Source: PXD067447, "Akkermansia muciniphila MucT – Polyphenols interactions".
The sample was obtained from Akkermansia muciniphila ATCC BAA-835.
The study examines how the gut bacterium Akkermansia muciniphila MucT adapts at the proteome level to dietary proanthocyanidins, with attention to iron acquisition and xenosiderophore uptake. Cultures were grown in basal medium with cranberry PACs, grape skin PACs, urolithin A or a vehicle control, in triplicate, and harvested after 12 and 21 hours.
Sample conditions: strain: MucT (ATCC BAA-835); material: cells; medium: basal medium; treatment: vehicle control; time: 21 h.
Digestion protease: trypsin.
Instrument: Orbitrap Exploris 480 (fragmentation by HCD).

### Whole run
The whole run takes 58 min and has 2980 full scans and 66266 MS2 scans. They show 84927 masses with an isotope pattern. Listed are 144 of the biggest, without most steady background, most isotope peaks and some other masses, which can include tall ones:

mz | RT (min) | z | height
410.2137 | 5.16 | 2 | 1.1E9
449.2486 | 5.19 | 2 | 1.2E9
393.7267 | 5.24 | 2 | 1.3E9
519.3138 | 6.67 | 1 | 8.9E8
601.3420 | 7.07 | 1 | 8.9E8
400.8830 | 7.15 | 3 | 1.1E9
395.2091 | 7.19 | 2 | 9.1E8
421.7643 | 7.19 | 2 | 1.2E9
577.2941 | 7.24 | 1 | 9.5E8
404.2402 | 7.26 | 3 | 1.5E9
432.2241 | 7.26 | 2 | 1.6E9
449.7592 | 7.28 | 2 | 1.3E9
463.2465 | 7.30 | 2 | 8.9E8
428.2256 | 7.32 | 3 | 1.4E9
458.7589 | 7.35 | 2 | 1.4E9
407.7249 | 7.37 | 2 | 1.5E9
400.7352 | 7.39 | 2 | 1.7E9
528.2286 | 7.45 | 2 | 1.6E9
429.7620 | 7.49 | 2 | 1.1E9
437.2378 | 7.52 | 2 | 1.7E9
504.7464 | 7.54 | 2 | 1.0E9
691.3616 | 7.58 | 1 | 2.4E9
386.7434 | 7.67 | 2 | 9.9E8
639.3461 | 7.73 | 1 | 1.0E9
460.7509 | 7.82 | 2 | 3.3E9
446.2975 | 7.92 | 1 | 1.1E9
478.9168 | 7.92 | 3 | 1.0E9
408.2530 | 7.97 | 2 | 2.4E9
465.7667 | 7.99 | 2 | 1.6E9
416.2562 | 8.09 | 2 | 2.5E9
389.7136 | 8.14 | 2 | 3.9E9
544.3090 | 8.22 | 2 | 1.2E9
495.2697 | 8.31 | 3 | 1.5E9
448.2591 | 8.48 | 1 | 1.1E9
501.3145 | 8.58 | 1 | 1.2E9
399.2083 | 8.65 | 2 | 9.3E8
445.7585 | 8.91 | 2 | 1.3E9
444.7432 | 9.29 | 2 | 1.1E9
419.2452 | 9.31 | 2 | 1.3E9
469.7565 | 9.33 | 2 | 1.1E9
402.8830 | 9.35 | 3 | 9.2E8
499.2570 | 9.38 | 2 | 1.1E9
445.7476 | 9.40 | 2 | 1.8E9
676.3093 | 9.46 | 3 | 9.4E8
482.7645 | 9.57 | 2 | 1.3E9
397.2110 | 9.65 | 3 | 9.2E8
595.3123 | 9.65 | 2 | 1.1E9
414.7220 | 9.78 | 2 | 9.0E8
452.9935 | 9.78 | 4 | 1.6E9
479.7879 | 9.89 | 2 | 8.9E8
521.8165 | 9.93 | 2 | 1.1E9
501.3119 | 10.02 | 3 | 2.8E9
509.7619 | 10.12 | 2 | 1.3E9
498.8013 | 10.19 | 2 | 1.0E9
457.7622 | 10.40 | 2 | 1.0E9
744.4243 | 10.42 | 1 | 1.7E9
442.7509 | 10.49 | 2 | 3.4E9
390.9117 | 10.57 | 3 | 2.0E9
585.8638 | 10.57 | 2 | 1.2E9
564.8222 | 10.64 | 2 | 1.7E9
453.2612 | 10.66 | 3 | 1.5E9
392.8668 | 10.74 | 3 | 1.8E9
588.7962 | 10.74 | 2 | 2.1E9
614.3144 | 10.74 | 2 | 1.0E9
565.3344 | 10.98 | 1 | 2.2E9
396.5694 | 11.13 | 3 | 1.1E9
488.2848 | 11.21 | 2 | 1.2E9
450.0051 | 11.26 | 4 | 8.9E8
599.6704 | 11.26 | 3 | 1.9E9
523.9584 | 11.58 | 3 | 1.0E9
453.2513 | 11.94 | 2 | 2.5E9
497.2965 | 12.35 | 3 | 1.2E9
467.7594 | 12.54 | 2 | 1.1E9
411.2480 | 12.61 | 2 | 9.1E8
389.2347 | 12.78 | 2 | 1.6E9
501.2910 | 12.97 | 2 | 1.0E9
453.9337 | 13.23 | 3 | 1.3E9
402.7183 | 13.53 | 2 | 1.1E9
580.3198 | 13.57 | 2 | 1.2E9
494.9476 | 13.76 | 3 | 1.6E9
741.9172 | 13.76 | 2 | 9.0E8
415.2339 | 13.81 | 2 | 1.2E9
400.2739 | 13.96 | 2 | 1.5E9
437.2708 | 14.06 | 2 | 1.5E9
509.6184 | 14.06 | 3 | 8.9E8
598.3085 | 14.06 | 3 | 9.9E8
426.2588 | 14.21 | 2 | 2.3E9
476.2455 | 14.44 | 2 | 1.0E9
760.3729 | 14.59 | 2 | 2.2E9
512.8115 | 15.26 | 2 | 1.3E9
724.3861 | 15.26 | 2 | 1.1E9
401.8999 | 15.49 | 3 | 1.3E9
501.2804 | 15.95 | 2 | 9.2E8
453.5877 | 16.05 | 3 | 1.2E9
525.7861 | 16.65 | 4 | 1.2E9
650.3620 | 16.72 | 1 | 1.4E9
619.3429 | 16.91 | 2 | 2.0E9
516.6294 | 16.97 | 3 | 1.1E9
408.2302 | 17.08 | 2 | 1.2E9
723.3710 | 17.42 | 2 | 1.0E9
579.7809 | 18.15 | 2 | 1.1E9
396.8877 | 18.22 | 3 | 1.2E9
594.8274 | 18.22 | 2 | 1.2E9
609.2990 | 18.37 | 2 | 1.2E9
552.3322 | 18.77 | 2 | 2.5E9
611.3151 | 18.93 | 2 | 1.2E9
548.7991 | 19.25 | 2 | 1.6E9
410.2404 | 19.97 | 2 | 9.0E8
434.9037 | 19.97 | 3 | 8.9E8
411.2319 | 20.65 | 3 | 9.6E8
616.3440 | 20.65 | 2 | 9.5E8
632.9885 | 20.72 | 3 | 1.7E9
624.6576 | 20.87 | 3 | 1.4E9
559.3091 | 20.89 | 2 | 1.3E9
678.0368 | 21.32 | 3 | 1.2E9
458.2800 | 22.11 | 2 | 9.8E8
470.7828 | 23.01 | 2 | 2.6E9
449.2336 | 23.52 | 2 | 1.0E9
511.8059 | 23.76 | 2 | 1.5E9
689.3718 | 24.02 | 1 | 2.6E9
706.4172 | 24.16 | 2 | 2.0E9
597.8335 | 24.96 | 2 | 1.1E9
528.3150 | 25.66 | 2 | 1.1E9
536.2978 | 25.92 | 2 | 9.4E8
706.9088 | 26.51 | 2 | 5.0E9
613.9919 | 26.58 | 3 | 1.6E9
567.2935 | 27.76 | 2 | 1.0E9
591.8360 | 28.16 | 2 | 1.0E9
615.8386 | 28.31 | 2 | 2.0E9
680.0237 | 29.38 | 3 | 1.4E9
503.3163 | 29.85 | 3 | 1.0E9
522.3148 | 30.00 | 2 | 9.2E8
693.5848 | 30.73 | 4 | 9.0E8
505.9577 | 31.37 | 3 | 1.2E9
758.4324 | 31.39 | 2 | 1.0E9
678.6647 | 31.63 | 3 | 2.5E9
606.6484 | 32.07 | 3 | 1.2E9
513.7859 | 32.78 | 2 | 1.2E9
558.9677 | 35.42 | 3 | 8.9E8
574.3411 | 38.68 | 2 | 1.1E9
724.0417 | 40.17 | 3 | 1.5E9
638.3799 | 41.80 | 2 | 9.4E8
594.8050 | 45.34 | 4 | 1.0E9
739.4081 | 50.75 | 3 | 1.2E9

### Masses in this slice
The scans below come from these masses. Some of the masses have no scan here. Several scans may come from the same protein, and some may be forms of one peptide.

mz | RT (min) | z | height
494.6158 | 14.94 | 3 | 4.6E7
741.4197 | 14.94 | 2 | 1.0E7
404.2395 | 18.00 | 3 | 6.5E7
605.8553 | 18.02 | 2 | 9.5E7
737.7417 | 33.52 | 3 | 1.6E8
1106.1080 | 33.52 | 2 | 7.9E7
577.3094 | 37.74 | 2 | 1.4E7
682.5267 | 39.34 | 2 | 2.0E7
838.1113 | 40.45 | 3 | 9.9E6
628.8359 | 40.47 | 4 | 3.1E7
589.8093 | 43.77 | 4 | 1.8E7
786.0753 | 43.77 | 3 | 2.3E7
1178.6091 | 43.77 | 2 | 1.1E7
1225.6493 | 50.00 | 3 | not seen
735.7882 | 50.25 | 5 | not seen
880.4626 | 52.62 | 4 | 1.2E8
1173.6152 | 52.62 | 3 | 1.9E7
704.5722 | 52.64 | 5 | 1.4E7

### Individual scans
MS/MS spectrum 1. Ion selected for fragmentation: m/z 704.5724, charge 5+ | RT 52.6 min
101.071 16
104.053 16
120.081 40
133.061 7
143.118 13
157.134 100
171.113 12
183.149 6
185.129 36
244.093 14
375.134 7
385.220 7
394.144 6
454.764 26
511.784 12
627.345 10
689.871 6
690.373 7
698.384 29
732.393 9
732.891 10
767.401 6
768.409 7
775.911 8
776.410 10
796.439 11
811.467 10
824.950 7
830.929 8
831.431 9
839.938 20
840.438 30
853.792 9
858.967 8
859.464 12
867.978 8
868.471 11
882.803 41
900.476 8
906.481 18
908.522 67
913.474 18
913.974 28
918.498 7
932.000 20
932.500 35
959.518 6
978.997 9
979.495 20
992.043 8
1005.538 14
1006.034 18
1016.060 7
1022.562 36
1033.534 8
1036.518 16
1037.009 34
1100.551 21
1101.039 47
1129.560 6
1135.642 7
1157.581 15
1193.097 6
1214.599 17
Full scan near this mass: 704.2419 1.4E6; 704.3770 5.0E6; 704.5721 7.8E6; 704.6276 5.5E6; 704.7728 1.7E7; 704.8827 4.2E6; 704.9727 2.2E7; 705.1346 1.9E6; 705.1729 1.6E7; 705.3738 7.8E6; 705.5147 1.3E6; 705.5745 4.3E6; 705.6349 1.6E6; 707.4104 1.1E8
Assignments: 101.071 immonium Q; 104.053 immonium M; 120.081 immonium F; 143.118 int. AV-CO; 157.134 a2; 171.113 int. AV; 185.129 b2; 244.093 int. DQ; 375.134 int. MDQ; 385.220 y3; 394.144 int. FMD; 454.764 y8^2; 511.784 y9^2; 627.345 y5; 689.871 y12^2; 690.373 y12^2 M+1; 698.384 y6; 811.467 y7; 858.967 b16-H2O^2; 859.464 b16-NH3^2; 867.978 b16^2; 908.522 y8; 932.000 b17^2; 932.500 b17^2 M+1; 1005.538 b18^2; 1006.034 b18^2 M+1; 1022.562 y9; 1100.551 y19^2; 1135.642 y10
Ranking:
  ALSAVVRDFFGRSQLSQFMDQINPLAELTHK - 90%
Source protein: DNA-directed RNA polymerase subunit beta (rpoB, B2UQY2)

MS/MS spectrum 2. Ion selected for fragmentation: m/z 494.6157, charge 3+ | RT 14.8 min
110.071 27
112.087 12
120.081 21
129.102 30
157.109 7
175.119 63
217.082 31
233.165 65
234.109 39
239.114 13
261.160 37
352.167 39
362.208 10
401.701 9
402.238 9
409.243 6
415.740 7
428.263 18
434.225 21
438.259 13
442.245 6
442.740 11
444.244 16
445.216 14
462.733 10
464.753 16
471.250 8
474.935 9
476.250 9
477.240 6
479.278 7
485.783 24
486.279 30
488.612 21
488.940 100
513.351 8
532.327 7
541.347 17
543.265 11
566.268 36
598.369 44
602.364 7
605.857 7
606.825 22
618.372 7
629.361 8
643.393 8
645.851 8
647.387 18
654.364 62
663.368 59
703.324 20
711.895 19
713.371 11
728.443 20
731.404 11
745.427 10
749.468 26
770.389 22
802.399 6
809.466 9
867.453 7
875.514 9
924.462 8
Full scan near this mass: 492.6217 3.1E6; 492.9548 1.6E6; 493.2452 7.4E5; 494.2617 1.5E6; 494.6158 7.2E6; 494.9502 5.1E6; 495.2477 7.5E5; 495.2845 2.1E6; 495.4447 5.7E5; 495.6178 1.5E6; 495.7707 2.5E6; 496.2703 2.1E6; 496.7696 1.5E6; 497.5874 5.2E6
Assignments: 112.087 immonium R-NH3; 157.109 y1-H2O; 175.119 y1; 428.263 b4; 434.225 y8-NH3^2; 442.740 y8^2; 462.733 y9-NH3^2; 471.250 y9^2; 488.612 precursor-H2O^3; 488.940 precursor-NH3^3; 513.351 a5; 541.347 b5; 543.265 y4-NH3; 598.369 b6; 606.825 y12^2; 645.851 b13-NH3^2; 654.364 b13^2; 663.368 y13^2; 713.371 y6-NH3; 770.389 y7-NH3; 809.466 b9; 924.462 y9-NH3
Ranking:
  RLSALGPGGLNRDR - 99%
Source protein: DNA-directed RNA polymerase subunit beta (rpoB, B2UQY2)

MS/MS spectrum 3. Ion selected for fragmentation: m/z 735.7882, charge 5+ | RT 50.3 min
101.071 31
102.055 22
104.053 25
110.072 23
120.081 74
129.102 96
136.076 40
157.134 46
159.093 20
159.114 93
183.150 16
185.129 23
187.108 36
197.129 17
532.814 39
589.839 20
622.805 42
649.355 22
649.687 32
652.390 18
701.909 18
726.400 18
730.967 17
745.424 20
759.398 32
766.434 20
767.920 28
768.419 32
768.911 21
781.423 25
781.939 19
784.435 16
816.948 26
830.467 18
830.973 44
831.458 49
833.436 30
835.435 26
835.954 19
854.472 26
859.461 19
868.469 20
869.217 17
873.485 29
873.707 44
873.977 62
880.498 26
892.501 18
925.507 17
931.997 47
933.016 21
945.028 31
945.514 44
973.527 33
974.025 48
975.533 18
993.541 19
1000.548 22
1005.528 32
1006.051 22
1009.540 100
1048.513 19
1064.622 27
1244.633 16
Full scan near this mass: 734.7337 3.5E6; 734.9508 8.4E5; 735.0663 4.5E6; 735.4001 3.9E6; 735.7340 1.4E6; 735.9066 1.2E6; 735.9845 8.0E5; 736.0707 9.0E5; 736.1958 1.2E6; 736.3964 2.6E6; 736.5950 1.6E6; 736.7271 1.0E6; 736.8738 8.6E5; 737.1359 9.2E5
Against scan 1, the neutral mass is about 156.08 Da heavier. Shared peaks include scan 1's b2, b17^2 and b18^2. Shifted by that mass, divided by the ion's charge: scan 1's y6 to 854.472 (y7 here), y8 to 1064.622 (y9 here), y8^2 to 532.814 (y9^2 here).
Assignments: 101.071 immonium Q; 102.055 immonium E; 104.053 immonium M; 110.072 immonium H; 120.081 immonium F; 157.134 a2; 185.129 b2; 532.814 y9^2; 589.839 y10^2; 759.398 b14-NH3^2; 766.434 y6-NH3; 767.920 b14^2; 768.419 b14^2 M+1; 833.436 y14^2; 854.472 y7; 859.461 b16-NH3^2; 931.997 b17^2; 1005.528 b18^2; 1064.622 y9
Ranking:
  ALSAVVRDFFGRSQLSQFMDQINPLAELTHKR - 60%
Source protein: DNA-directed RNA polymerase subunit beta (rpoB, B2UQY2), if the peptide is right

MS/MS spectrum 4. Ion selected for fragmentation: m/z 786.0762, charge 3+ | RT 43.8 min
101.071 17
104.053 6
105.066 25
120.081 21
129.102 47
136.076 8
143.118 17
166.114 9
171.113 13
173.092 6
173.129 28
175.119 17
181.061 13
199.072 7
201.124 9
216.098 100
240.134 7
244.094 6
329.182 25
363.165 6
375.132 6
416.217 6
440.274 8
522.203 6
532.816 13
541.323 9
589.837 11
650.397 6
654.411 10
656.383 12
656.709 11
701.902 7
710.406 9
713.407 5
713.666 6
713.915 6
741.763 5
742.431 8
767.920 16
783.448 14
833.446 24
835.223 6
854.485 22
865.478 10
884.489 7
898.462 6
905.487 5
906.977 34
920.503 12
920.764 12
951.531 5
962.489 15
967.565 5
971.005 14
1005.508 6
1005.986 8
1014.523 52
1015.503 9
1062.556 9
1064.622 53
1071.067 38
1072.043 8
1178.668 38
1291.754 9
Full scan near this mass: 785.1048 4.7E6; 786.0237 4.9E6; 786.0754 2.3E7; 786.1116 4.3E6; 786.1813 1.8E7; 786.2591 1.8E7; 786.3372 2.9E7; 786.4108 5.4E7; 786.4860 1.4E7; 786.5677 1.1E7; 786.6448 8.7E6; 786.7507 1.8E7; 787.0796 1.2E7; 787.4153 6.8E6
Assignments: 101.071 immonium Q; 104.053 immonium M; 120.081 immonium F; 173.129 int. LS-CO; 175.119 y1; 199.072 b2-NH3; 201.124 int. LS; 216.098 b2; 244.094 int. DQ; 329.182 b3; 363.165 int. SQF; 375.132 int. MDQ; 416.217 b4; 440.274 y3; 522.203 int. QFMD; 532.816 y9^2; 541.323 y4; 589.837 y10^2; 654.411 y5; 701.902 y12-NH3^2; 710.406 y12^2; 767.920 y13^2; 783.448 y6; 833.446 y14^2; 854.485 y7; 898.462 y15-NH3^2; 906.977 y15^2; 962.489 y16-NH3^2; 967.565 y8; 971.005 y16^2; 1005.508 y17-H2O^2; 1014.523 y17^2; 1062.556 y18-NH3^2; 1064.622 y9; 1071.067 y18^2; 1178.668 y10; 1291.754 y11
Ranking:
  SQLSQFMDQINPLAELTHKR - 99%
Source protein: DNA-directed RNA polymerase subunit beta (rpoB, B2UQY2)

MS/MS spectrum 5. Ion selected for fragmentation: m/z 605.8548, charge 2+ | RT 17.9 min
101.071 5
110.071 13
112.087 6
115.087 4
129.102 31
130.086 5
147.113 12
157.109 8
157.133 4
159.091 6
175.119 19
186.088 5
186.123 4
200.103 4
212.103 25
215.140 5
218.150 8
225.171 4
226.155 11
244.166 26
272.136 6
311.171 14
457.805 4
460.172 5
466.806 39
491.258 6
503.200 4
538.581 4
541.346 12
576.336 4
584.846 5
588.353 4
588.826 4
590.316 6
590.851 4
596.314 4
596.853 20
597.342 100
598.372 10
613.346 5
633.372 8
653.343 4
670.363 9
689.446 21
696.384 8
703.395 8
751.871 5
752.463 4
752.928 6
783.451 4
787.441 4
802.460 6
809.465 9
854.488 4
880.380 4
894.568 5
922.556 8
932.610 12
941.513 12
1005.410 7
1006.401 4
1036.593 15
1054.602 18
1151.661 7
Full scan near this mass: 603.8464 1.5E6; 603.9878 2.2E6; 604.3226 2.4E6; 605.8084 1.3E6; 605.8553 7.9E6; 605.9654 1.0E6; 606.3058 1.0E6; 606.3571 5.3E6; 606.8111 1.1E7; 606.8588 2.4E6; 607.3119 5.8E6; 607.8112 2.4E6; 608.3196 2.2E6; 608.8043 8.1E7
Compared with scan 2, the neutral mass is about 271.13 Da lighter. The peaks in common include that scan's b5, b6, b9 and y1.
Assignments: 112.087 immonium R-NH3; 157.109 y1-H2O; 175.119 y1; 212.103 int. GPG; 272.136 y2-NH3; 541.346 b5; 596.314 y6-NH3; 596.853 precursor-H2O^2; 597.342 precursor-NH3^2; 598.372 b6; 613.346 y6; 653.343 y7-NH3; 670.363 y7; 783.451 y8; 809.465 b9; 854.488 y9; 922.556 b10; 941.513 y10; 1036.593 b11; 1054.602 y11
Ranking:
  RLSALGPGGLNR - 99%
Source protein: DNA-directed RNA polymerase subunit beta (rpoB, B2UQY2)

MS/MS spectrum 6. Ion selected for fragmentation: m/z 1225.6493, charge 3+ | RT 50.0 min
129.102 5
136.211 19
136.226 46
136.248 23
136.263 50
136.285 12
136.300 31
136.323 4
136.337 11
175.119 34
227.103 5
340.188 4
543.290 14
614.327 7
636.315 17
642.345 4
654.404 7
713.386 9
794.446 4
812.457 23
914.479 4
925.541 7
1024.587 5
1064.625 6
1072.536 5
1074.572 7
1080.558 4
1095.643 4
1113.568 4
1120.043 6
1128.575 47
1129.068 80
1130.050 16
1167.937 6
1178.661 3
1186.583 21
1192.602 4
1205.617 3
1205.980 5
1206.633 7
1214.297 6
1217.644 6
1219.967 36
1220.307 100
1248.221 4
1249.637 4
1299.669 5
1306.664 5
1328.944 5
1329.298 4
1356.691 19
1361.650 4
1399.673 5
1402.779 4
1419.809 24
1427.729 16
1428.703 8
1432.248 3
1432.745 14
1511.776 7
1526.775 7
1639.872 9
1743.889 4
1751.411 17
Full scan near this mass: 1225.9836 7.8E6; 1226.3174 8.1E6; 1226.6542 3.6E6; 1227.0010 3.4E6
Relative to scan 4, the neutral mass is about 1318.72 Da heavier. The peaks in common include scan 4's y1, y5, y9 and y10.
Assignments: 175.119 y1; 654.404 y5; 794.446 b8-H2O; 812.457 b8; 1064.625 y9; 1120.043 b20-NH3^2; 1128.575 b20^2; 1129.068 b20^2 M+1; 1178.661 y10; 1192.602 b21^2; 1219.967 precursor-NH3^3; 1220.307 precursor-NH3^3 M+1; 1402.779 y12-NH3; 1419.809 y12; 1432.248 y24^2
Ranking:
  ALSAVVRDFFGRSQLSQFMDQINPLAELTHKR - 60%
Source protein: DNA-directed RNA polymerase subunit beta (rpoB, B2UQY2), if the peptide is right

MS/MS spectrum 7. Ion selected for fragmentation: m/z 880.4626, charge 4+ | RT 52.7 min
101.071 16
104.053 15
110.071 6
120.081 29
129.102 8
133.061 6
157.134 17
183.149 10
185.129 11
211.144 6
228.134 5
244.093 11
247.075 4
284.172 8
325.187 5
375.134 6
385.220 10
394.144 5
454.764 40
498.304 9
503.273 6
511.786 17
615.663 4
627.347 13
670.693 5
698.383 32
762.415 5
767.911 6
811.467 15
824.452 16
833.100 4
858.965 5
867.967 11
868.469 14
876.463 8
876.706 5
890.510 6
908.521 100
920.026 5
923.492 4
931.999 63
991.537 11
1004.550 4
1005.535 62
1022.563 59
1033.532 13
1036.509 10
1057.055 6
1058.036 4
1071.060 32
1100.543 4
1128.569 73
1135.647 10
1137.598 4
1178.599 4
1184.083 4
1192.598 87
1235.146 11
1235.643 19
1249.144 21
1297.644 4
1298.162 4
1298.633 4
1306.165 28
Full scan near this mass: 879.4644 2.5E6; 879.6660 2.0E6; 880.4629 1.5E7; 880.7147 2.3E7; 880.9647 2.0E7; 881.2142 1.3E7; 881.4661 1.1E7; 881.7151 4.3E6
The same neutral mass as scan 1, at another charge and at about the same time. Shared peaks include that scan's y5, y6, y7, y8, y8^2, y9, y9^2 and y10.
Assignments: 101.071 immonium Q; 104.053 immonium M; 110.071 immonium H; 120.081 immonium F; 129.102 y1-H2O; 157.134 a2; 183.149 int. PL-CO; 185.129 b2; 211.144 int. PL; 228.134 int. IN; 244.093 int. DQ; 247.075 int. MD; 284.172 y2; 325.187 b4-H2O; 375.134 int. MDQ; 385.220 y3; 394.144 int. FMD; 454.764 y8^2; 498.304 y4; 503.273 y9-NH3^2; 511.786 y9^2; 627.347 y5; 670.693 b18^3; 698.383 y6; 767.911 b14^2; 811.467 y7; 824.452 b15^2; 833.100 b22^3; 858.965 b16-H2O^2; 867.967 b16^2; 868.469 b16^2 M+1; 890.510 y8-H2O; 908.521 y8; 923.492 b17-NH3^2; 931.999 b17^2; 1004.550 y9-H2O; 1005.535 b18^2; 1022.563 y9; 1071.060 b19^2; 1128.569 b20^2; 1135.647 y10; 1178.599 y20^2; 1184.083 b21-NH3^2; 1192.598 b21^2; 1249.144 b22^2; 1297.644 b23-NH3^2; 1306.165 b23^2
Ranking:
  ALSAVVRDFFGRSQLSQFMDQINPLAELTHK - 99%
Source protein: DNA-directed RNA polymerase subunit beta (rpoB, B2UQY2)

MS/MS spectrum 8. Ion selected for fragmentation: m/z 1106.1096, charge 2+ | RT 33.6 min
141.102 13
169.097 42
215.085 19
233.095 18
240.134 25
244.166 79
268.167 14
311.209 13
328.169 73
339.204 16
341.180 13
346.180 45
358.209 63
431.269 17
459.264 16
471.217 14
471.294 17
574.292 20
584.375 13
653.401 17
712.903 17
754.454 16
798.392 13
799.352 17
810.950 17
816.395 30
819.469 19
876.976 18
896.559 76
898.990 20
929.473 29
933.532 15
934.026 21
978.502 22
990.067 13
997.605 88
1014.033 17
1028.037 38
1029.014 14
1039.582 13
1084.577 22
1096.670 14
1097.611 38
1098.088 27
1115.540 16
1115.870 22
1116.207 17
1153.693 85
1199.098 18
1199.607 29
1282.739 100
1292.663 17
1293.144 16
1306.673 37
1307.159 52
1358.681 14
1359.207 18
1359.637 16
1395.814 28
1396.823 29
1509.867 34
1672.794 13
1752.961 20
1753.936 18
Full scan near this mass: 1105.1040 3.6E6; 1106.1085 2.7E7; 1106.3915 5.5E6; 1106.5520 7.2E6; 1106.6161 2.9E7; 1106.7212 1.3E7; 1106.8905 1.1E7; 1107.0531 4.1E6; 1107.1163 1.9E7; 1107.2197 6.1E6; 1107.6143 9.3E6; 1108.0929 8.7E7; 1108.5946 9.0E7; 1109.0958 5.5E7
Assignments: 215.085 b2-H2O; 233.095 b2; 244.166 y2; 328.169 b3-H2O; 341.180 y3-NH3; 346.180 b3; 358.209 y3; 431.269 a4; 459.264 b4; 471.217 int. IDQN; 471.294 y4; 574.292 b5; 584.375 y5; 653.401 int. PSKLIN; 810.950 y15-NH3^2; 816.395 b7; 819.469 y15^2; 876.976 y16^2; 896.559 y8; 929.473 b8; 933.532 y17^2; 934.026 y17^2 M+1; 990.067 y18^2; 997.605 y9; 1096.670 y10; 1115.540 b10; 1153.693 y11; 1282.739 y12; 1395.814 y13; 1396.823 y13 M+1; 1509.867 y14; 1752.961 y16
Ranking:
  MTLIDQNIEGVTPSKLINPK - 99%
Source protein: DNA-directed RNA polymerase subunit beta (rpoB, B2UQY2)

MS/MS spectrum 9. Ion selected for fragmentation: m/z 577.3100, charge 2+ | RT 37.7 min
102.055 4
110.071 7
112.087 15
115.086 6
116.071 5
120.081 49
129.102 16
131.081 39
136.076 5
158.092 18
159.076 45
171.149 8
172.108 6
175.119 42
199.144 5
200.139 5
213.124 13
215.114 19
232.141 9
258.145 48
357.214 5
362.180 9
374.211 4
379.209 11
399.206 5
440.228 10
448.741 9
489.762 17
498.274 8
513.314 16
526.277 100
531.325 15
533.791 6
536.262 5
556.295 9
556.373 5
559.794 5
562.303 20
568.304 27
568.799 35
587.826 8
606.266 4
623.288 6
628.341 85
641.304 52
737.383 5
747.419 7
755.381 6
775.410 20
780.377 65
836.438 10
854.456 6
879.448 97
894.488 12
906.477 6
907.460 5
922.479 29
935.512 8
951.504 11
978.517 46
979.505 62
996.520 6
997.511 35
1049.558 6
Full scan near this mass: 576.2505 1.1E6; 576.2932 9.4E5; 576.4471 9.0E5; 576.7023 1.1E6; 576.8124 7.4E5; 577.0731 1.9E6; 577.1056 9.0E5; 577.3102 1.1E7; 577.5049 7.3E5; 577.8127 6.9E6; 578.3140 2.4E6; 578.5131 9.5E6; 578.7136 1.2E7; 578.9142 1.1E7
Assignments: 112.087 immonium R-NH3; 120.081 immonium F; 131.081 a2; 158.092 y1-NH3; 159.076 b2; 171.149 int. VV-CO; 175.119 y1; 199.144 int. VV; 215.114 y2-NH3; 232.141 y2; 258.145 b3; 357.214 b4; 362.180 y3-NH3; 379.209 y3; 399.206 y6^2; 440.228 y7-NH3^2; 448.741 y7^2; 489.762 y8-NH3^2; 498.274 y8^2; 513.314 b5; 526.277 y4; 533.791 y9^2; 568.304 precursor-H2O^2; 568.799 precursor-NH3^2; 623.288 y5-H2O; 628.341 b6; 641.304 y5; 747.419 a7; 775.410 b7; 780.377 y6-NH3; 879.448 y7-NH3; 894.488 a8; 922.479 b8; 951.504 a9; 978.517 y8-NH3; 979.505 b9; 1049.558 y9-NH3
Ranking:
  SAVVRDFFGR - 99%
Source protein: DNA-directed RNA polymerase subunit beta (rpoB, B2UQY2)

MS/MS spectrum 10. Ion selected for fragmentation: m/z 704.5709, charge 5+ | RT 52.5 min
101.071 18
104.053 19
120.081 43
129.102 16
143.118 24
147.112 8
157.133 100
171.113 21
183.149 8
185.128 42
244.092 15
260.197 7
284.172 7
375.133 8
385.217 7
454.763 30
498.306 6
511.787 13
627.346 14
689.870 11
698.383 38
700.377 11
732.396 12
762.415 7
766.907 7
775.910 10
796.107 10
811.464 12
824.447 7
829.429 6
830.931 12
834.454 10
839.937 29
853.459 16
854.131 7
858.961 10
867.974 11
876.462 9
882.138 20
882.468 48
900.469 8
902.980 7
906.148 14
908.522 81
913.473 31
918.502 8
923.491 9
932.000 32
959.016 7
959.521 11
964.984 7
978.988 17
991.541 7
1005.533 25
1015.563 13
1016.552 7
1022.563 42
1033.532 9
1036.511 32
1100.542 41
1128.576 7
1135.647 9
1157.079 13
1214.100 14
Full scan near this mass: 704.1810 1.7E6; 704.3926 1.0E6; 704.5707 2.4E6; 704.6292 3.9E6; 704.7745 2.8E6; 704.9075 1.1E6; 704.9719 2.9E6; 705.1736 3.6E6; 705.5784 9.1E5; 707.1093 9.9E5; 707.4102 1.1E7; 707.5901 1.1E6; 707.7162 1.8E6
The same neutral mass as scan 7, at another charge and at about the same time. The peaks in common include that scan's y5, y6, y7, y8, y8^2, y9, y9^2 and y10.
Assignments: 101.071 immonium Q; 104.053 immonium M; 120.081 immonium F; 129.102 y1-H2O; 143.118 int. AV-CO; 147.112 y1; 157.133 a2; 171.113 int. AV; 185.128 b2; 244.092 int. DQ; 284.172 y2; 375.133 int. MDQ; 385.217 y3; 454.763 y8^2; 498.306 y4; 511.787 y9^2; 627.346 y5; 689.870 y12^2; 698.383 y6; 811.464 y7; 824.447 b15^2; 858.961 b16-H2O^2; 867.974 b16^2; 908.522 y8; 923.491 b17-NH3^2; 932.000 b17^2; 959.521 b9; 1005.533 b18^2; 1022.563 y9; 1100.542 y19^2; 1128.576 b20^2; 1135.647 y10
Ranking:
  ALSAVVRDFFGRSQLSQFMDQINPLAELTHK - 99%
Source protein: DNA-directed RNA polymerase subunit beta (rpoB, B2UQY2)

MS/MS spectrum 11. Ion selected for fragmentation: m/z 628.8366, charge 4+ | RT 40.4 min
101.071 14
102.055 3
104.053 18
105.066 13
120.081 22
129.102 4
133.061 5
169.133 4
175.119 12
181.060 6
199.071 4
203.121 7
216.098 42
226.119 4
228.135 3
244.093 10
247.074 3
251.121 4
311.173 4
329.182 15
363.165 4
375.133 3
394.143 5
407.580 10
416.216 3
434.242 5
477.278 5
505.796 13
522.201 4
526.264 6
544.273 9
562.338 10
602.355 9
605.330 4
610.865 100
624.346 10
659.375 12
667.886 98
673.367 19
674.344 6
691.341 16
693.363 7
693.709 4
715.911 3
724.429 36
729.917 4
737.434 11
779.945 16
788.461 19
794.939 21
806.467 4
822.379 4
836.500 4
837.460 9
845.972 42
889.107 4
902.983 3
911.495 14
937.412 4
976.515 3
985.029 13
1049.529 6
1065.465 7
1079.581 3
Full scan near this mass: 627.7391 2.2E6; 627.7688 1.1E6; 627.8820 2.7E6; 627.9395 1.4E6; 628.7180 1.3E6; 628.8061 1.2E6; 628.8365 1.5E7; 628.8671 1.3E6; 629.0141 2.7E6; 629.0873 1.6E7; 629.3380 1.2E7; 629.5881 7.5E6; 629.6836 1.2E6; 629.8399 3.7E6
Against scan 4, this peptide measures about 156.11 Da heavier. The peaks in common include scan 4's b2, b3, b4 and y1. Moved by the same mass, divided by the ion's charge: that scan's y9^2 to 610.865 (y10^2 here), y10^2 to 667.886 (y11^2 here), y12^2 to 788.461 (y13^2 here), y13^2 to 845.972 (y14^2 here), y14^2 to 911.495 (y15^2 here).
Assignments: 101.071 immonium Q; 102.055 immonium E; 104.053 immonium M; 120.081 immonium F; 175.119 y1; 199.071 b2-NH3; 216.098 b2; 228.135 int. IN; 244.093 int. DQ; 247.074 int. MD; 311.173 b3-H2O; 329.182 b3; 363.165 int. SQF; 375.133 int. MDQ; 394.143 int. FMD; 407.580 y10^3; 416.216 b4; 505.796 y8^2; 522.201 int. QFMD; 526.264 b5-H2O; 544.273 b5; 562.338 y9^2; 602.355 y10-NH3^2; 610.865 y10^2; 659.375 y11-NH3^2; 667.886 y11^2; 691.341 b6; 715.911 y12-NH3^2; 724.429 y12^2; 779.945 y13-NH3^2; 788.461 y13^2; 822.379 b7; 837.460 y14-NH3^2; 845.972 y14^2; 902.983 y15-NH3^2; 911.495 y15^2; 937.412 b8; 976.515 y16-NH3^2; 985.029 y16^2; 1065.465 b9
Ranking:
  SQLSQFMDQINPLAELTHKRR - 99%
Source protein: DNA-directed RNA polymerase subunit beta (rpoB, B2UQY2)
Probably co-isolated: APQPDAIINEVIFSSRK (3+), giving 477.278 y4; 624.346 y5; 737.434 y6; 836.500 y7; 1049.529 b10; 1079.581 y9

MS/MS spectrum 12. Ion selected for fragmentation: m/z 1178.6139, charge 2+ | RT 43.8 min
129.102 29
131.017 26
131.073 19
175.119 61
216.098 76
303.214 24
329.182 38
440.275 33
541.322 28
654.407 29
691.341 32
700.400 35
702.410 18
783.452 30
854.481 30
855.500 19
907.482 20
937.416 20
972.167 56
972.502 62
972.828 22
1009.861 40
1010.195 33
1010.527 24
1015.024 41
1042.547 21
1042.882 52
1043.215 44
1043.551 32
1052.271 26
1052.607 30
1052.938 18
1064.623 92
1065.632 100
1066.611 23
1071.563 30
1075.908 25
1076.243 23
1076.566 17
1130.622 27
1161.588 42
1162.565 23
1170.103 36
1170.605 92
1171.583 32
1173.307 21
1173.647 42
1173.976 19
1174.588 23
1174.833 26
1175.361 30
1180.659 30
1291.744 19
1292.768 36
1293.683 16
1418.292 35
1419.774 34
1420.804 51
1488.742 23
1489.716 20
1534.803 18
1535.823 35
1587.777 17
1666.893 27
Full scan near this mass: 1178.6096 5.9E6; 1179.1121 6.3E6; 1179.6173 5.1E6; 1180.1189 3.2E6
The same neutral mass as scan 4, at another charge and at about the same time. The peaks in common include that scan's y1, y3, y4, y5, y6, y7, y9 and y11.
Assignments: 175.119 y1; 216.098 b2; 303.214 y2; 329.182 b3; 440.275 y3; 541.322 y4; 654.407 y5; 691.341 b6; 783.452 y6; 854.481 y7; 937.416 b8; 1064.623 y9; 1065.632 y9 M+1; 1170.103 precursor-NH3^2; 1170.605 precursor-NH3^2 M+1; 1291.744 y11
Ranking:
  SQLSQFMDQINPLAELTHKR - 99%
Source protein: DNA-directed RNA polymerase subunit beta (rpoB, B2UQY2)

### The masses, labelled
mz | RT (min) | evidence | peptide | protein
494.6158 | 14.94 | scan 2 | RLSALGPGGLNRDR | rpoB
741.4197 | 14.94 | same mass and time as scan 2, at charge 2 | RLSALGPGGLNRDR | rpoB
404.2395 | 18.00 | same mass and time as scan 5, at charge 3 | RLSALGPGGLNR | rpoB
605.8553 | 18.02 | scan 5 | RLSALGPGGLNR | rpoB
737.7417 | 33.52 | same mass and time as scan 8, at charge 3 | MTLIDQNIEGVTPSKLINPK | rpoB
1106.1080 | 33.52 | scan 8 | MTLIDQNIEGVTPSKLINPK | rpoB
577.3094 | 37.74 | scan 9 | SAVVRDFFGR | rpoB
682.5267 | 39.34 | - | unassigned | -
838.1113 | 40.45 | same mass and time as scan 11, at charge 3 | SQLSQFMDQINPLAELTHKRR | rpoB
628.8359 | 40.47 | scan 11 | SQLSQFMDQINPLAELTHKRR | rpoB
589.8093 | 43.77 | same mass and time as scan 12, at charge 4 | SQLSQFMDQINPLAELTHKR | rpoB
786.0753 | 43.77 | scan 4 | SQLSQFMDQINPLAELTHKR | rpoB
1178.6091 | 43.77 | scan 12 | SQLSQFMDQINPLAELTHKR | rpoB
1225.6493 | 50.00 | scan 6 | ALSAVVRDFFGRSQLSQFMDQINPLAELTHKR (uncertain) | rpoB, if the peptide is right
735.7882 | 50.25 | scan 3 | ALSAVVRDFFGRSQLSQFMDQINPLAELTHKR (uncertain) | rpoB, if the peptide is right
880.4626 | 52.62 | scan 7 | ALSAVVRDFFGRSQLSQFMDQINPLAELTHK | rpoB
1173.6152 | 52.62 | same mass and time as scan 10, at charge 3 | ALSAVVRDFFGRSQLSQFMDQINPLAELTHK | rpoB
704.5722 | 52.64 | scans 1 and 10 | ALSAVVRDFFGRSQLSQFMDQINPLAELTHK | rpoB

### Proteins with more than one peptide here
- Scans 1, 2, 4, 5, 7, 8, 9, 10, 11 and 12: 7 peptides of DNA-directed RNA polymerase subunit beta (rpoB, B2UQY2). These scans cover residues 411-476 of its 1312 residues. Scans 3 and 6 may belong here too.